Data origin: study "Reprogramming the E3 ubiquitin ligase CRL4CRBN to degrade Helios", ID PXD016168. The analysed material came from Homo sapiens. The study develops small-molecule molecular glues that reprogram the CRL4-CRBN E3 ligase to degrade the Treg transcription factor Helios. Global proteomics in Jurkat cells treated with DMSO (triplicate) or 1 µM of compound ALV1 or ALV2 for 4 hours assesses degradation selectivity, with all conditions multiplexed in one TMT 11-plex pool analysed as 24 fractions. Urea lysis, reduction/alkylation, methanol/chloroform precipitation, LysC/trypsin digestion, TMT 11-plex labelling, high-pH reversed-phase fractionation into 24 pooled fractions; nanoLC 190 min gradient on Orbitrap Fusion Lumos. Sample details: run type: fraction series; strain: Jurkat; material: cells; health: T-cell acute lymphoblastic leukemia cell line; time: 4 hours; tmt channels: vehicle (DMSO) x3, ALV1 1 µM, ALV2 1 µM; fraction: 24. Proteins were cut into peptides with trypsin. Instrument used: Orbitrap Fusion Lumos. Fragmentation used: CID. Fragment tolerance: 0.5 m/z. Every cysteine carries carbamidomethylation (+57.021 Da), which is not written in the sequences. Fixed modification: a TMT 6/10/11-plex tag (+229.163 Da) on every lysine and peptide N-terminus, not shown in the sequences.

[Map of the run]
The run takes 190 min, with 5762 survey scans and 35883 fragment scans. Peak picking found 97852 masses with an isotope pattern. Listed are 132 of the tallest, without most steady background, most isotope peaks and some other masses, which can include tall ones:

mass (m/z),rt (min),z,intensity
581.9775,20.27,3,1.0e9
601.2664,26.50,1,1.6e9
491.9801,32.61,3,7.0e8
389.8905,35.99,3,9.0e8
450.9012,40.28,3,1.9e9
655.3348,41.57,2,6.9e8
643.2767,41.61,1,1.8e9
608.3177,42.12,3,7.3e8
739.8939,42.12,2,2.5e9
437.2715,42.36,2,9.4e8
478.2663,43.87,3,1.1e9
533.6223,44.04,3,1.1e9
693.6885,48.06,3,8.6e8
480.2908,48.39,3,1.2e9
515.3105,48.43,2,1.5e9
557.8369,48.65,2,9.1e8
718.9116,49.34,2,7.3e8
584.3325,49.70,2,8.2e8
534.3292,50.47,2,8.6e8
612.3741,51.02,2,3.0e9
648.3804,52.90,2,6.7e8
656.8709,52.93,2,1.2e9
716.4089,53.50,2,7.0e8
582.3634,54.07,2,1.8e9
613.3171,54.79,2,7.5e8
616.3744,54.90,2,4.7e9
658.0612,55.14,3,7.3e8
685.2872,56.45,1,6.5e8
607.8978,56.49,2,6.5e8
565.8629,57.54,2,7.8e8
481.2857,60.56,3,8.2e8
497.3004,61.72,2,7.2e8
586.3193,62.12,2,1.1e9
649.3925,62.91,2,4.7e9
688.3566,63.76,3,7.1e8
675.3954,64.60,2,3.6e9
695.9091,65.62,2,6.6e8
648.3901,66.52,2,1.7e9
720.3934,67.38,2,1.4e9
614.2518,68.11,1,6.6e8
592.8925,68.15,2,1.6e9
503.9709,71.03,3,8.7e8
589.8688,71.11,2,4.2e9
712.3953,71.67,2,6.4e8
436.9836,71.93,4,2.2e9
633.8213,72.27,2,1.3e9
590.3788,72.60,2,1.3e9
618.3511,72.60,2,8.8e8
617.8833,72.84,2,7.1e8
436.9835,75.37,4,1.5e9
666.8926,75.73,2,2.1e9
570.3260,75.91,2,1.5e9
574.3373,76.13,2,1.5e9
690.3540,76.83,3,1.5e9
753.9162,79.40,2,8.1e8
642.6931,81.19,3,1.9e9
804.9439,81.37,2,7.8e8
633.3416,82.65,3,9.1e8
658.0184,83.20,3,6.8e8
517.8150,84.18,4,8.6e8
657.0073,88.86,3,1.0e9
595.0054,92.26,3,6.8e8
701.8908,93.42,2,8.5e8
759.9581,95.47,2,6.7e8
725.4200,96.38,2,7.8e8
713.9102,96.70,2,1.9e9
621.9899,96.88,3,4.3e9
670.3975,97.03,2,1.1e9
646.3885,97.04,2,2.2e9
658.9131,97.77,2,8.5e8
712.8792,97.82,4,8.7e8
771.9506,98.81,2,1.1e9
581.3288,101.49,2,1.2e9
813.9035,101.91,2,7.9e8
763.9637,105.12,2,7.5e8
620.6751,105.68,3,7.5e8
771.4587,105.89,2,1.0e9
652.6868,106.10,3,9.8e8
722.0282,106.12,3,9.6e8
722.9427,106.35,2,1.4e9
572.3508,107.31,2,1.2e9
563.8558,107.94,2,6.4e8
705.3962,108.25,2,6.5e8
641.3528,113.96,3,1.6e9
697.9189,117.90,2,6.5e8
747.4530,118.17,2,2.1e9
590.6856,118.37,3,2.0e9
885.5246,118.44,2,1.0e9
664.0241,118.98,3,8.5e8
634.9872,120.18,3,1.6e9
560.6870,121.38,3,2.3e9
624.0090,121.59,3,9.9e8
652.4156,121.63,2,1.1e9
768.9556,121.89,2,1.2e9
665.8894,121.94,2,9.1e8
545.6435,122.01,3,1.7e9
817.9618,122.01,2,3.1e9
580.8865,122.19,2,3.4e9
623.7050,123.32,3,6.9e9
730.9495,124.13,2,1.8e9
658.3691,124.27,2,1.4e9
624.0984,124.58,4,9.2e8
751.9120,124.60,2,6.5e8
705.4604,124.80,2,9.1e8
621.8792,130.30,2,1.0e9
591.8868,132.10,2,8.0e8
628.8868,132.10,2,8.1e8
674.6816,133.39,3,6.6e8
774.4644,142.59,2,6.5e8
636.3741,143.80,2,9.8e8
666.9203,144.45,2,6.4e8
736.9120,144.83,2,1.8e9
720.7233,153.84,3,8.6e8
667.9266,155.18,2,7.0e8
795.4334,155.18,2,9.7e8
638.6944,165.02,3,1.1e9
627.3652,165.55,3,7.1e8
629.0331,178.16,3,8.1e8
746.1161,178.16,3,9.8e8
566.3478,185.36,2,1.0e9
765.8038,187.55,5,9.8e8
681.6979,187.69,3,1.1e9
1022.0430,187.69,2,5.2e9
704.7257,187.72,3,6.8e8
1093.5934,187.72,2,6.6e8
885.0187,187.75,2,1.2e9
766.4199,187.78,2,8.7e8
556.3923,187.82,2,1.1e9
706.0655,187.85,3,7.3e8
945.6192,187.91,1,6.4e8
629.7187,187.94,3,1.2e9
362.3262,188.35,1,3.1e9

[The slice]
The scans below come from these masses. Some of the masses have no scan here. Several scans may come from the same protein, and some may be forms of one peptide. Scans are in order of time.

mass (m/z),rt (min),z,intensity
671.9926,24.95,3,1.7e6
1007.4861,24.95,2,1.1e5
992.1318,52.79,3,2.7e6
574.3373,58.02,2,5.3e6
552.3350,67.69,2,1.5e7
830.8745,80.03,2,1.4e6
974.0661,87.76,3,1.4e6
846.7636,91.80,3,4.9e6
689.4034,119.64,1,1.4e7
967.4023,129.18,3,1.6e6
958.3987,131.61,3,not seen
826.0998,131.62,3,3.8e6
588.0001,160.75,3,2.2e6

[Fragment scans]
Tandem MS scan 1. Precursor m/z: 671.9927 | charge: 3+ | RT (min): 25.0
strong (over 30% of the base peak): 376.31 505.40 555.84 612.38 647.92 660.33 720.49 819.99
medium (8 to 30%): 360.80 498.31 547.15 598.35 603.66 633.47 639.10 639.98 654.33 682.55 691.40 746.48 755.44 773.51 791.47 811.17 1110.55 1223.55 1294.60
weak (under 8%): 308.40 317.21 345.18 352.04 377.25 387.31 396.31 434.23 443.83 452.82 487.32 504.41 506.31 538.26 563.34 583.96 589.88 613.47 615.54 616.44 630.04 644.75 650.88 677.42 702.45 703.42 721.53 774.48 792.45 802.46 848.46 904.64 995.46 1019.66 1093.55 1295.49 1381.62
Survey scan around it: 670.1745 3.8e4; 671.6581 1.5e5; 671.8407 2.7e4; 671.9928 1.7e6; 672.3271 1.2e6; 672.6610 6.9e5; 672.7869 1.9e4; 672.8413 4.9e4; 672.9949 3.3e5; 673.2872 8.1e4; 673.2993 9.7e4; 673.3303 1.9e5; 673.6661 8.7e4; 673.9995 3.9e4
Peptide candidates:
#1 GM(+15.99)ENGNM(+15.99)DLASQEK	99%
Protein: Oxysterol-binding protein-related protein 2 (OSBPL2, Q9H1P3)
Peaks accounted for: 317.21 is y3++ | 360.80 is y4++ | 376.31 is y1+ | 377.25 is y1+ isotope | 396.31 is y5++ | 434.23 is b2+ | 452.82 is y6++ | 487.32 is y2-H2O+ | 498.31 is b7++ | 505.40 is y2+ | 506.31 is y2+ isotope | 555.84 is b8++ | 563.34 is b3+ | 583.96 is y8++ | 612.38 is b9++ | 616.44 is y3-NH3+ | 633.47 is y3+ | 639.10 is b10-H2O++ | 647.92 is b10++ | 660.33 is b4-NH3+ or y10-H2O++ | 677.42 is b4+ | 682.55 is b11-H2O++ | 691.40 is b11++ | 702.45 is y4-H2O+ | 703.42 is y4-NH3+ | 720.49 is y4+ | 721.53 is y4+ isotope | 746.48 is b12-H2O++ | 755.44 is b12++ | 773.51 is y5-H2O+ | 791.47 is y5+ | 792.45 is y5+ isotope | 811.17 is b13-H2O++ | 819.99 is b13++ | 848.46 is b6+ | 904.64 is y6+ | 995.46 is b7+ | 1019.66 is y7+ | 1110.55 is b8+ | 1223.55 is b9+ | 1294.60 is b10+ | 1295.49 is b10+ isotope | 1381.62 is b11+

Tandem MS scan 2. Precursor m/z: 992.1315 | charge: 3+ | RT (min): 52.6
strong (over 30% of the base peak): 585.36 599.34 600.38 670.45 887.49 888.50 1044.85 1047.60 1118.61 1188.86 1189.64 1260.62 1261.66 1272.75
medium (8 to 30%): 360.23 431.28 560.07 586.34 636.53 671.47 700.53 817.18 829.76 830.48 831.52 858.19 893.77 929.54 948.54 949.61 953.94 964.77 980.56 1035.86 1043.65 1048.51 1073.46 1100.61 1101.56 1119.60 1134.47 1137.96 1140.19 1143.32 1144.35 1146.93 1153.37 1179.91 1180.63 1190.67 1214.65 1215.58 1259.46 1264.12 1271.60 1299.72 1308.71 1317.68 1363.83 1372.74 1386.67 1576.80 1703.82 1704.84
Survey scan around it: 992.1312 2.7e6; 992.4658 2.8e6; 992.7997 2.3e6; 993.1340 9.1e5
Peptide candidates:
#1 SAAGS(+79.97)PPAVAAAGSGNGAGGGGGVGCAPAAGAGR	80%
#2 S(+79.97)AAGSPPAVAAAGSGNGAGGGGGVGCAPAAGAGR	10%
Localization is not certain.
Protein: Glucocorticoid-induced transcript 1 protein (GLCCI1, Q86VQ1)
Peaks accounted for, assuming the first: 360.23 is y4+ | 431.28 is y5+ | 585.36 is b5-H3PO4+ | 586.34 is b5-H3PO4+ isotope | 599.34 is y7+ | 600.38 is y7+ isotope | 636.53 is y16++ | 670.45 is y8+ | 671.47 is y8+ isotope | 700.53 is y18++ | 817.18 is b17++ | 829.76 is y21++ | 830.48 is y9+ | 831.52 is y9+ isotope | 858.19 is y22++ | 887.49 is y10+ | 888.50 is y10+ isotope | 893.77 is y23++ | 948.54 is b8+ | 964.77 is y25++ | 1043.65 is y12+ | 1044.85 is b24++ | 1047.60 is b9+ | 1048.51 is b9+ isotope | 1073.46 is b25++ | 1100.61 is y13+ | 1101.56 is y13+ isotope | 1118.61 is b10+ | 1119.60 is b10+ isotope | 1146.93 is y29++ | 1153.37 is b26++ | 1188.86 is b27++ | 1189.64 is b11+ | 1190.67 is b11+ isotope | 1214.65 is y15+ | 1259.46 is b30-H3PO4++ | 1260.62 is b12+ | 1261.66 is b12+ isotope | 1271.60 is y16+ | 1272.75 is b29++ | 1299.72 is b13-H2O+ | 1317.68 is b13+ | 1363.83 is b15-H3PO4+ | 1386.67 is b14-H2O+ | 1703.82 is b18+

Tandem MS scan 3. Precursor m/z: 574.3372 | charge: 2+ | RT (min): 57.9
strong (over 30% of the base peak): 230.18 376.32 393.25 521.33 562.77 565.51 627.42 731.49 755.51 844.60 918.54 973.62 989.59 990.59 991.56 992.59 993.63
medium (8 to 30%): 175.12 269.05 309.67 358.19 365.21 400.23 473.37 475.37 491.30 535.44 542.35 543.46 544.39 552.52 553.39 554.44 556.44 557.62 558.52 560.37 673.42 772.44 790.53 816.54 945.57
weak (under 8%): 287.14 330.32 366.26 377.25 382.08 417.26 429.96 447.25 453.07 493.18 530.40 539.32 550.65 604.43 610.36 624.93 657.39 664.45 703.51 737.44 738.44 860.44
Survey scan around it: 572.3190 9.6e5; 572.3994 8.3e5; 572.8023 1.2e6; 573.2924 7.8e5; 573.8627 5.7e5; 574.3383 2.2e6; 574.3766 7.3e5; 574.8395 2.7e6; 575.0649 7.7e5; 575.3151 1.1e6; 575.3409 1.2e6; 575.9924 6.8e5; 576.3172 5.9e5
Peptide candidates:
#1 YQPLLER	99%
Protein: FAST kinase domain-containing protein 1, mitochondrial (FASTKD1, Q53R41)
Peaks accounted for: 175.12 is y1+ | 287.14 is y2-NH3+ | 365.21 is a1+ | 393.25 is b1+ | 400.23 is y3-NH3+ | 417.26 is y3+ | 521.33 is b2+ | 530.40 is y4+ | 565.51 is prec-H2O++ | 610.36 is y5-NH3+ | 627.42 is y5+ | 703.51 is a4+ | 731.49 is b4+ | 737.44 is y6-H2O+ | 738.44 is y6-NH3+ | 755.51 is y6+ | 816.54 is a5+ | 844.60 is b5+ | 945.57 is a6+ | 973.62 is b6+

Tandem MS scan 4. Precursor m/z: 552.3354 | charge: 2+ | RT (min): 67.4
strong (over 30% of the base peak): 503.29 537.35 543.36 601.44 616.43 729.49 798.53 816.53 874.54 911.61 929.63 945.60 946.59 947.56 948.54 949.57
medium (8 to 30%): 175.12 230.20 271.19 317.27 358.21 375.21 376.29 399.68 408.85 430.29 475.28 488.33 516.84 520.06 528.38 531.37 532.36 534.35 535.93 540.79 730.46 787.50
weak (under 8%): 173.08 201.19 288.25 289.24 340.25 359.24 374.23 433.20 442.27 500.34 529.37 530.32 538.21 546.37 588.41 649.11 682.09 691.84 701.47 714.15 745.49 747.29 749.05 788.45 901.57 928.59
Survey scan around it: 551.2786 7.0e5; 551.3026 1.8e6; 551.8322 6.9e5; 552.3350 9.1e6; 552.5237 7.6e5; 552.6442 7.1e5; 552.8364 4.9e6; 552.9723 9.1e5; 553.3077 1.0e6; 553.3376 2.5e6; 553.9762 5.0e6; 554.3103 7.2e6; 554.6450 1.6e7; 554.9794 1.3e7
Peptide candidates:
#1 SGELISLR	99%
Protein: Sperm-associated antigen 5 (SPAG5, Q96R06)
Peaks accounted for: 175.12 is y1+ | 271.19 is y2-NH3+ | 288.25 is y2+ | 289.24 is a1+ | 317.27 is b1+ | 358.21 is y3-NH3+ | 359.24 is y3-NH3+ isotope | 374.23 is b2+ | 375.21 is y3+ | 475.28 is a3+ | 488.33 is y4+ | 503.29 is b3+ | 543.36 is prec-H2O++ | 588.41 is a4+ | 601.44 is y5+ | 616.43 is b4+ | 701.47 is a5+ | 729.49 is b5+ | 730.46 is y6+ | 787.50 is y7+ | 788.45 is y7+ isotope | 798.53 is b6-H2O+ | 816.53 is b6+ | 901.57 is a7+ | 911.61 is b7-H2O+ | 929.63 is b7+

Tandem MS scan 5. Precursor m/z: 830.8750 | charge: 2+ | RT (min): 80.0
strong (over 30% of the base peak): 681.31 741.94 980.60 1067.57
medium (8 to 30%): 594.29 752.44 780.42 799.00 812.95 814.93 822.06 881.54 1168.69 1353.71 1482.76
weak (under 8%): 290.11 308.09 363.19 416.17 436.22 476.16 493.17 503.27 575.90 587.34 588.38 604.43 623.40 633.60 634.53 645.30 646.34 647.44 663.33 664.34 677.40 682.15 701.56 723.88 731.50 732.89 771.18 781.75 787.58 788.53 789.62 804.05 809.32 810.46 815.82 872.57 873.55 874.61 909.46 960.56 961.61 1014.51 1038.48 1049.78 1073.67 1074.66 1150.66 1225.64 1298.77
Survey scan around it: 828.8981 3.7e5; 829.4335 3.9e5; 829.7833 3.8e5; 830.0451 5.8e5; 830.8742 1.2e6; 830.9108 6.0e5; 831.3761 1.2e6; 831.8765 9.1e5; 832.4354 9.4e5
Peptide candidates:
#1 M(+15.99)FVEEVSTGQEC	99%
Protein: Alanine--tRNA ligase, cytoplasmic (AARS1, P49588)
Peaks accounted for: 290.11 is y2-H2O+ | 308.09 is y2+ | 436.22 is y3+ | 476.16 is y4-NH3+ | 493.17 is y4+ | 594.29 is y5+ | 623.40 is b3+ | 663.33 is y6-H2O+ | 681.31 is y6+ | 682.15 is y6+ isotope | 752.44 is b4+ | 780.42 is y7+ | 822.06 is prec-H2O++ | 881.54 is b5+ | 909.46 is y8+ | 980.60 is b6+ | 1038.48 is y9+ | 1067.57 is b7+ | 1150.66 is b8-H2O+ | 1168.69 is b8+ | 1225.64 is b9+ | 1353.71 is b10+ | 1482.76 is b11+

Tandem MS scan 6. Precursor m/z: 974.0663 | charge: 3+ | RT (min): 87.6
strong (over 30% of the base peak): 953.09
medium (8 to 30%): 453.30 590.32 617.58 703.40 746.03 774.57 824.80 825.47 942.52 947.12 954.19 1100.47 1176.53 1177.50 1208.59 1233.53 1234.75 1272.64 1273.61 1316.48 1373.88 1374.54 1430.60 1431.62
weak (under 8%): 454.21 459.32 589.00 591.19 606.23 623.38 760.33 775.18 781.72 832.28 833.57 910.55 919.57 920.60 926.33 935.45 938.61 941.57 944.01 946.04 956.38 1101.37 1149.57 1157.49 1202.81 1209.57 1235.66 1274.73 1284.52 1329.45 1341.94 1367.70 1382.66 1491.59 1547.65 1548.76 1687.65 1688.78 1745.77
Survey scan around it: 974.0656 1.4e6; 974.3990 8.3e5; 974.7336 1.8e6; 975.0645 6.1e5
Peptide candidates:
#1 DNFW(+31.99)EM(+15.99)GDTGPCGPCSEIHYDR	80%
Protein: Alanine--tRNA ligase, cytoplasmic (AARS1, P49588), if the peptide is right
Peaks accounted for: 453.30 is y3+ | 459.32 is b2+ | 590.32 is y4+ | 591.19 is y4+ isotope | 606.23 is b3+ | 617.58 is y10++ | 703.40 is y5+ | 746.03 is y12++ | 774.57 is y13++ | 824.80 is y14++ | 919.57 is y7+ | 920.60 is y7+ isotope | 935.45 is b5-H2O+ | 1100.47 is b6+ | 1101.37 is b6+ isotope | 1157.49 is b7+ | 1176.53 is y9+ | 1177.50 is y9+ isotope | 1233.53 is y10+ | 1234.75 is b19++ | 1272.64 is b8+ | 1273.61 is b8+ isotope | 1316.48 is b20++ | 1373.88 is b21++ | 1430.60 is b10+ | 1431.62 is b10+ isotope | 1547.65 is y13+ | 1548.76 is y13+ isotope | 1687.65 is b12+ | 1688.78 is b12+ isotope | 1745.77 is y15-H2O+

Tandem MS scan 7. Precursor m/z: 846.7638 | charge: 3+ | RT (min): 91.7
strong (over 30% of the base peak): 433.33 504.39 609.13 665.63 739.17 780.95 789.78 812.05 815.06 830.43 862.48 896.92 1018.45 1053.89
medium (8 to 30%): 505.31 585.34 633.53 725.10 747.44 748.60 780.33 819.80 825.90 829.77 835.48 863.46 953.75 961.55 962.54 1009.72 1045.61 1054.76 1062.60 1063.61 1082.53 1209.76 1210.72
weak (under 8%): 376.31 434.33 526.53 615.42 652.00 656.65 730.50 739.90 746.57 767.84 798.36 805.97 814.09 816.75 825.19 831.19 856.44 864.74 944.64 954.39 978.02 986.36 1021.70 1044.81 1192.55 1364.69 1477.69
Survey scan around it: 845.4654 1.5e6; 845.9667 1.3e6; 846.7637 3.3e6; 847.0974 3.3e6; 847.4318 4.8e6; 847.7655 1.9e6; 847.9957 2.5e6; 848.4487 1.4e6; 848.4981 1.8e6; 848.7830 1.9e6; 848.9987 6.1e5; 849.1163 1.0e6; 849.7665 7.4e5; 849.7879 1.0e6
Peptide candidates:
#1 MHSPQTSAM(+15.99)LFTVDNEAGK	85%
#2 M(+15.99)HSPQTSAMLFTVDNEAGK	15%
Localization is not certain.
Protein: Alanine--tRNA ligase, cytoplasmic (AARS1, P49588)
Peaks accounted for, assuming the first: 376.31 is y1+ | 433.33 is y2+ | 434.33 is y2+ isotope | 504.39 is y3+ | 505.31 is y3+ isotope | 585.34 is b3+ | 609.13 is b9++ | 615.42 is y4-H2O+ | 633.53 is y4+ | 665.63 is b10++ | 739.17 is b11++ | 747.44 is y5+ | 748.60 is y5+ isotope | 780.33 is b12-H2O++ | 789.78 is b12++ | 862.48 is y6+ | 863.46 is y6+ isotope | 896.92 is b14++ | 953.75 is b15++ | 961.55 is y7+ | 962.54 is y7+ isotope | 1018.45 is b16++ | 1045.61 is y8-NH3+ | 1053.89 is b17++ | 1062.60 is y8+ | 1063.61 is y8+ isotope | 1209.76 is y9+ | 1210.72 is y9+ isotope

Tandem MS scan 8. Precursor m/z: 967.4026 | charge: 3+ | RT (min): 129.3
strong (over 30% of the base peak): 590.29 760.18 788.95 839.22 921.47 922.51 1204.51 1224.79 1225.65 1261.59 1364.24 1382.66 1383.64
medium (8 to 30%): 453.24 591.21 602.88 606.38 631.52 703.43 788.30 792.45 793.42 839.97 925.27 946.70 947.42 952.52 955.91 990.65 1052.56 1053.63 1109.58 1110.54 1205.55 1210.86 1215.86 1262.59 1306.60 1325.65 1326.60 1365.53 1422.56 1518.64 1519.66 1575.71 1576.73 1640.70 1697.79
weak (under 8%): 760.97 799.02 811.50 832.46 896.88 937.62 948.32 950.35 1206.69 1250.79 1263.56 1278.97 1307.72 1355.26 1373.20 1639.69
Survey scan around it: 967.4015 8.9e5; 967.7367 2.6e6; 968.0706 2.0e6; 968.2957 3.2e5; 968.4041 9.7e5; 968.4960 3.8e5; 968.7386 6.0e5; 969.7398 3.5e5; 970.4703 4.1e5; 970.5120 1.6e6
Peptide candidates:
#1 DNFWEMGDTGPCGPCS(+27.99)EIHYDR	90%
Protein: Alanine--tRNA ligase, cytoplasmic (AARS1, P49588)
Peaks accounted for: 453.24 is y3+ | 590.29 is y4+ | 591.21 is y4+ isotope | 602.88 is y9++ | 606.38 is b3+ | 631.52 is y10++ | 703.43 is y5+ | 760.18 is y12++ | 788.30 is y13++ | 792.45 is b4+ | 793.42 is b4+ isotope | 811.50 is b12-H2O++ | 832.46 is y6+ | 839.22 is y14++ | 839.97 is b13-H2O++ | 921.47 is b5+ | 922.51 is b5+ isotope | 925.27 is y16++ | 947.42 is y7+ | 948.32 is y7+ isotope | 990.65 is y17++ | 1052.56 is b6+ | 1053.63 is b6+ isotope | 1109.58 is b7+ | 1110.54 is b7+ isotope | 1204.51 is y9+ | 1205.55 is y9+ isotope | 1224.79 is b19++ | 1261.59 is y10+ | 1262.59 is y10+ isotope | 1278.97 is y21++ | 1325.65 is b9+ | 1365.53 is b10-NH3+ | 1382.66 is b10+ | 1383.64 is b10+ isotope | 1518.64 is y12+ | 1575.71 is y13+ | 1639.69 is b12+

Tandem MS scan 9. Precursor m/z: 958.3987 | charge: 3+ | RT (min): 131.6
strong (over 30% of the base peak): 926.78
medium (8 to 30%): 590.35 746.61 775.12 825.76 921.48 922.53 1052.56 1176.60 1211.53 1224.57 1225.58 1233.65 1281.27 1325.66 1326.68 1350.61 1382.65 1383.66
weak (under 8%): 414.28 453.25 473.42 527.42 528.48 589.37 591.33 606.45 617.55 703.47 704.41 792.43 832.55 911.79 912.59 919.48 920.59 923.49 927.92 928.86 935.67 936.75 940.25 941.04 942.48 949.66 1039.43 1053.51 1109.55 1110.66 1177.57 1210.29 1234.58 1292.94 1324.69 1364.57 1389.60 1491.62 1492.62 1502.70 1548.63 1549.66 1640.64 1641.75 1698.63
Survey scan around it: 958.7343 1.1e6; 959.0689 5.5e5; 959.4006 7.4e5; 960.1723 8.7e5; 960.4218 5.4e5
Peptide candidates: unassigned

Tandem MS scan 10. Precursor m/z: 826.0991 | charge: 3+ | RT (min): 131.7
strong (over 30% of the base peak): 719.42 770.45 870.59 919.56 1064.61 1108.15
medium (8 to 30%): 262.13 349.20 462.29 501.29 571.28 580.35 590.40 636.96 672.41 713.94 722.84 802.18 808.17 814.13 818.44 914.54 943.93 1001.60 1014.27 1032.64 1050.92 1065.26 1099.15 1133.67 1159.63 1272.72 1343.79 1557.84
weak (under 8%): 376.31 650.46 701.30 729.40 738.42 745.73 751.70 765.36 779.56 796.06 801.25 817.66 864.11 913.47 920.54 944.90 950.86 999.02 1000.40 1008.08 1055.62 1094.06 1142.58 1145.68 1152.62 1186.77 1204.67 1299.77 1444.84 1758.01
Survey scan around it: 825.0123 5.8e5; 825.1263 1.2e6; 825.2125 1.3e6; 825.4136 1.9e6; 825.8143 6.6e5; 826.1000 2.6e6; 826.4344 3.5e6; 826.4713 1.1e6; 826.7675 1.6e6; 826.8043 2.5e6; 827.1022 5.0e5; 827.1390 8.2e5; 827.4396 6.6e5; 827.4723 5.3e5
Peptide candidates:
#1 NSPNSGQSSALATLTVEQLSSR	99%
Protein: Glucocorticoid-induced transcript 1 protein (GLCCI1, Q86VQ1)
Peaks accounted for: 262.13 is y2+ | 349.20 is y3+ | 462.29 is y4+ | 501.29 is b8++ | 580.35 is b10++ | 590.40 is y5+ | 636.96 is b11++ | 650.46 is y12-H2O++ | 672.41 is b12++ | 713.94 is b13-H2O++ | 719.42 is y6+ | 722.84 is b13++ | 729.40 is b5+ | 738.42 is y14++ | 770.45 is b14-H2O++ | 779.56 is b14++ | 818.44 is y7+ | 870.59 is b16-H2O++ | 914.54 is b7+ | 919.56 is y8+ | 920.54 is y8+ isotope | 943.93 is b17++ | 999.02 is b18-H2O++ | 1001.60 is b8+ | 1008.08 is b18++ | 1032.64 is y9+ | 1055.62 is b19-H2O++ | 1064.61 is b19++ | 1099.15 is b20-H2O++ | 1108.15 is b20++ | 1133.67 is y10+ | 1159.63 is b10+ | 1186.77 is y11-H2O+ | 1204.67 is y11+ | 1272.72 is b11+ | 1299.77 is y12-H2O+ | 1343.79 is b12+ | 1444.84 is b13+ | 1557.84 is b14+ | 1758.01 is b16+

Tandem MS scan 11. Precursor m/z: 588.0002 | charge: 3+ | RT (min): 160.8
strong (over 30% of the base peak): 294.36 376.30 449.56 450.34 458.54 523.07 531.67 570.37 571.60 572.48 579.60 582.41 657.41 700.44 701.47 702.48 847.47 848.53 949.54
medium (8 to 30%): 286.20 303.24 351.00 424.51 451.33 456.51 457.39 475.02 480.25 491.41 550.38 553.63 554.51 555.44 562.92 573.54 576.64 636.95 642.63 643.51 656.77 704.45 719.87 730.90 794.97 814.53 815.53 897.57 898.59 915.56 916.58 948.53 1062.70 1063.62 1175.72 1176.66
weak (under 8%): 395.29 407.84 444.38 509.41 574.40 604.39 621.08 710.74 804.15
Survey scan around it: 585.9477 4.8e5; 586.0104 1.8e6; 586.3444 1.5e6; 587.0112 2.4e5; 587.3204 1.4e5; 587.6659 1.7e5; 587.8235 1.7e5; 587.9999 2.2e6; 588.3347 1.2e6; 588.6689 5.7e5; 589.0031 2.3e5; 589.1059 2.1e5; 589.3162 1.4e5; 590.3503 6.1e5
Peptide candidates:
#1 ITQELTFLHFQR	99%
Protein: FAST kinase domain-containing protein 1, mitochondrial (FASTKD1, Q53R41)
Peaks accounted for: 286.20 is y2-NH3+ | 294.36 is y4++ | 303.24 is y2+ | 407.84 is b5++ | 424.51 is y6++ | 444.38 is b2+ | 449.56 is b6-H2O++ | 450.34 is y3+ | 451.33 is y3+ isotope | 458.54 is b6++ | 475.02 is y7++ | 531.67 is y8++ or b7++ | 555.44 is b3-NH3+ | 570.37 is y4-NH3+ | 579.60 is b8-H2O++ | 582.41 is prec-H2O+++ | 700.44 is y5+ | 701.47 is b4+ | 702.48 is b4+ isotope | 710.74 is y11++ | 730.90 is b10++ | 814.53 is b5+ | 847.47 is y6+ | 897.57 is b6-H2O+ | 915.56 is b6+ | 948.53 is y7+ | 1062.70 is b7+ | 1175.72 is b8+

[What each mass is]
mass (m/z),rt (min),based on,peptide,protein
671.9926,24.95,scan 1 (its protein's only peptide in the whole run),GM(+15.99)ENGNM(+15.99)DLASQEK,OSBPL2 (rests on one peptide)
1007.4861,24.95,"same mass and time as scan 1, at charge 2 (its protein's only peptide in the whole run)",GM(+15.99)ENGNM(+15.99)DLASQEK,OSBPL2 (rests on one peptide)
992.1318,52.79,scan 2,SAAGS(+79.97)PPAVAAAGSGNGAGGGGGVGCAPAAGAGR (site uncertain),GLCCI1
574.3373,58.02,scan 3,YQPLLER,FASTKD1
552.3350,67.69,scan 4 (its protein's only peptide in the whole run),SGELISLR,SPAG5 (rests on one peptide)
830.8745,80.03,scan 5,M(+15.99)FVEEVSTGQEC,AARS1
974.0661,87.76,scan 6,DNFW(+31.99)EM(+15.99)GDTGPCGPCSEIHYDR (uncertain),"AARS1, if the peptide is right"
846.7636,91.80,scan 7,MHSPQTSAM(+15.99)LFTVDNEAGK (site uncertain),AARS1
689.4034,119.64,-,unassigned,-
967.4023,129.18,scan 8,DNFWEMGDTGPCGPCS(+27.99)EIHYDR,AARS1
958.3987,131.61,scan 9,unassigned,-
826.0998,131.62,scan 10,NSPNSGQSSALATLTVEQLSSR,GLCCI1
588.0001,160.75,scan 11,ITQELTFLHFQR,FASTKD1

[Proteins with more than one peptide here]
- Scans 2 and 10: 2 peptides of Glucocorticoid-induced transcript 1 protein (GLCCI1, Q86VQ1). These scans cover residues 26-59 and 479-500 of its 547 residues.
- Scans 3 and 11: 2 peptides of FAST kinase domain-containing protein 1, mitochondrial (FASTKD1, Q53R41). These scans cover residues 245-251 and 381-392 of its 847 residues.
- Scans 5, 7 and 8: 3 peptides of Alanine--tRNA ligase, cytoplasmic (AARS1, P49588). These scans cover residues 173-194, 514-525 and 880-898 of its 968 residues. Scan 6 may belong here too.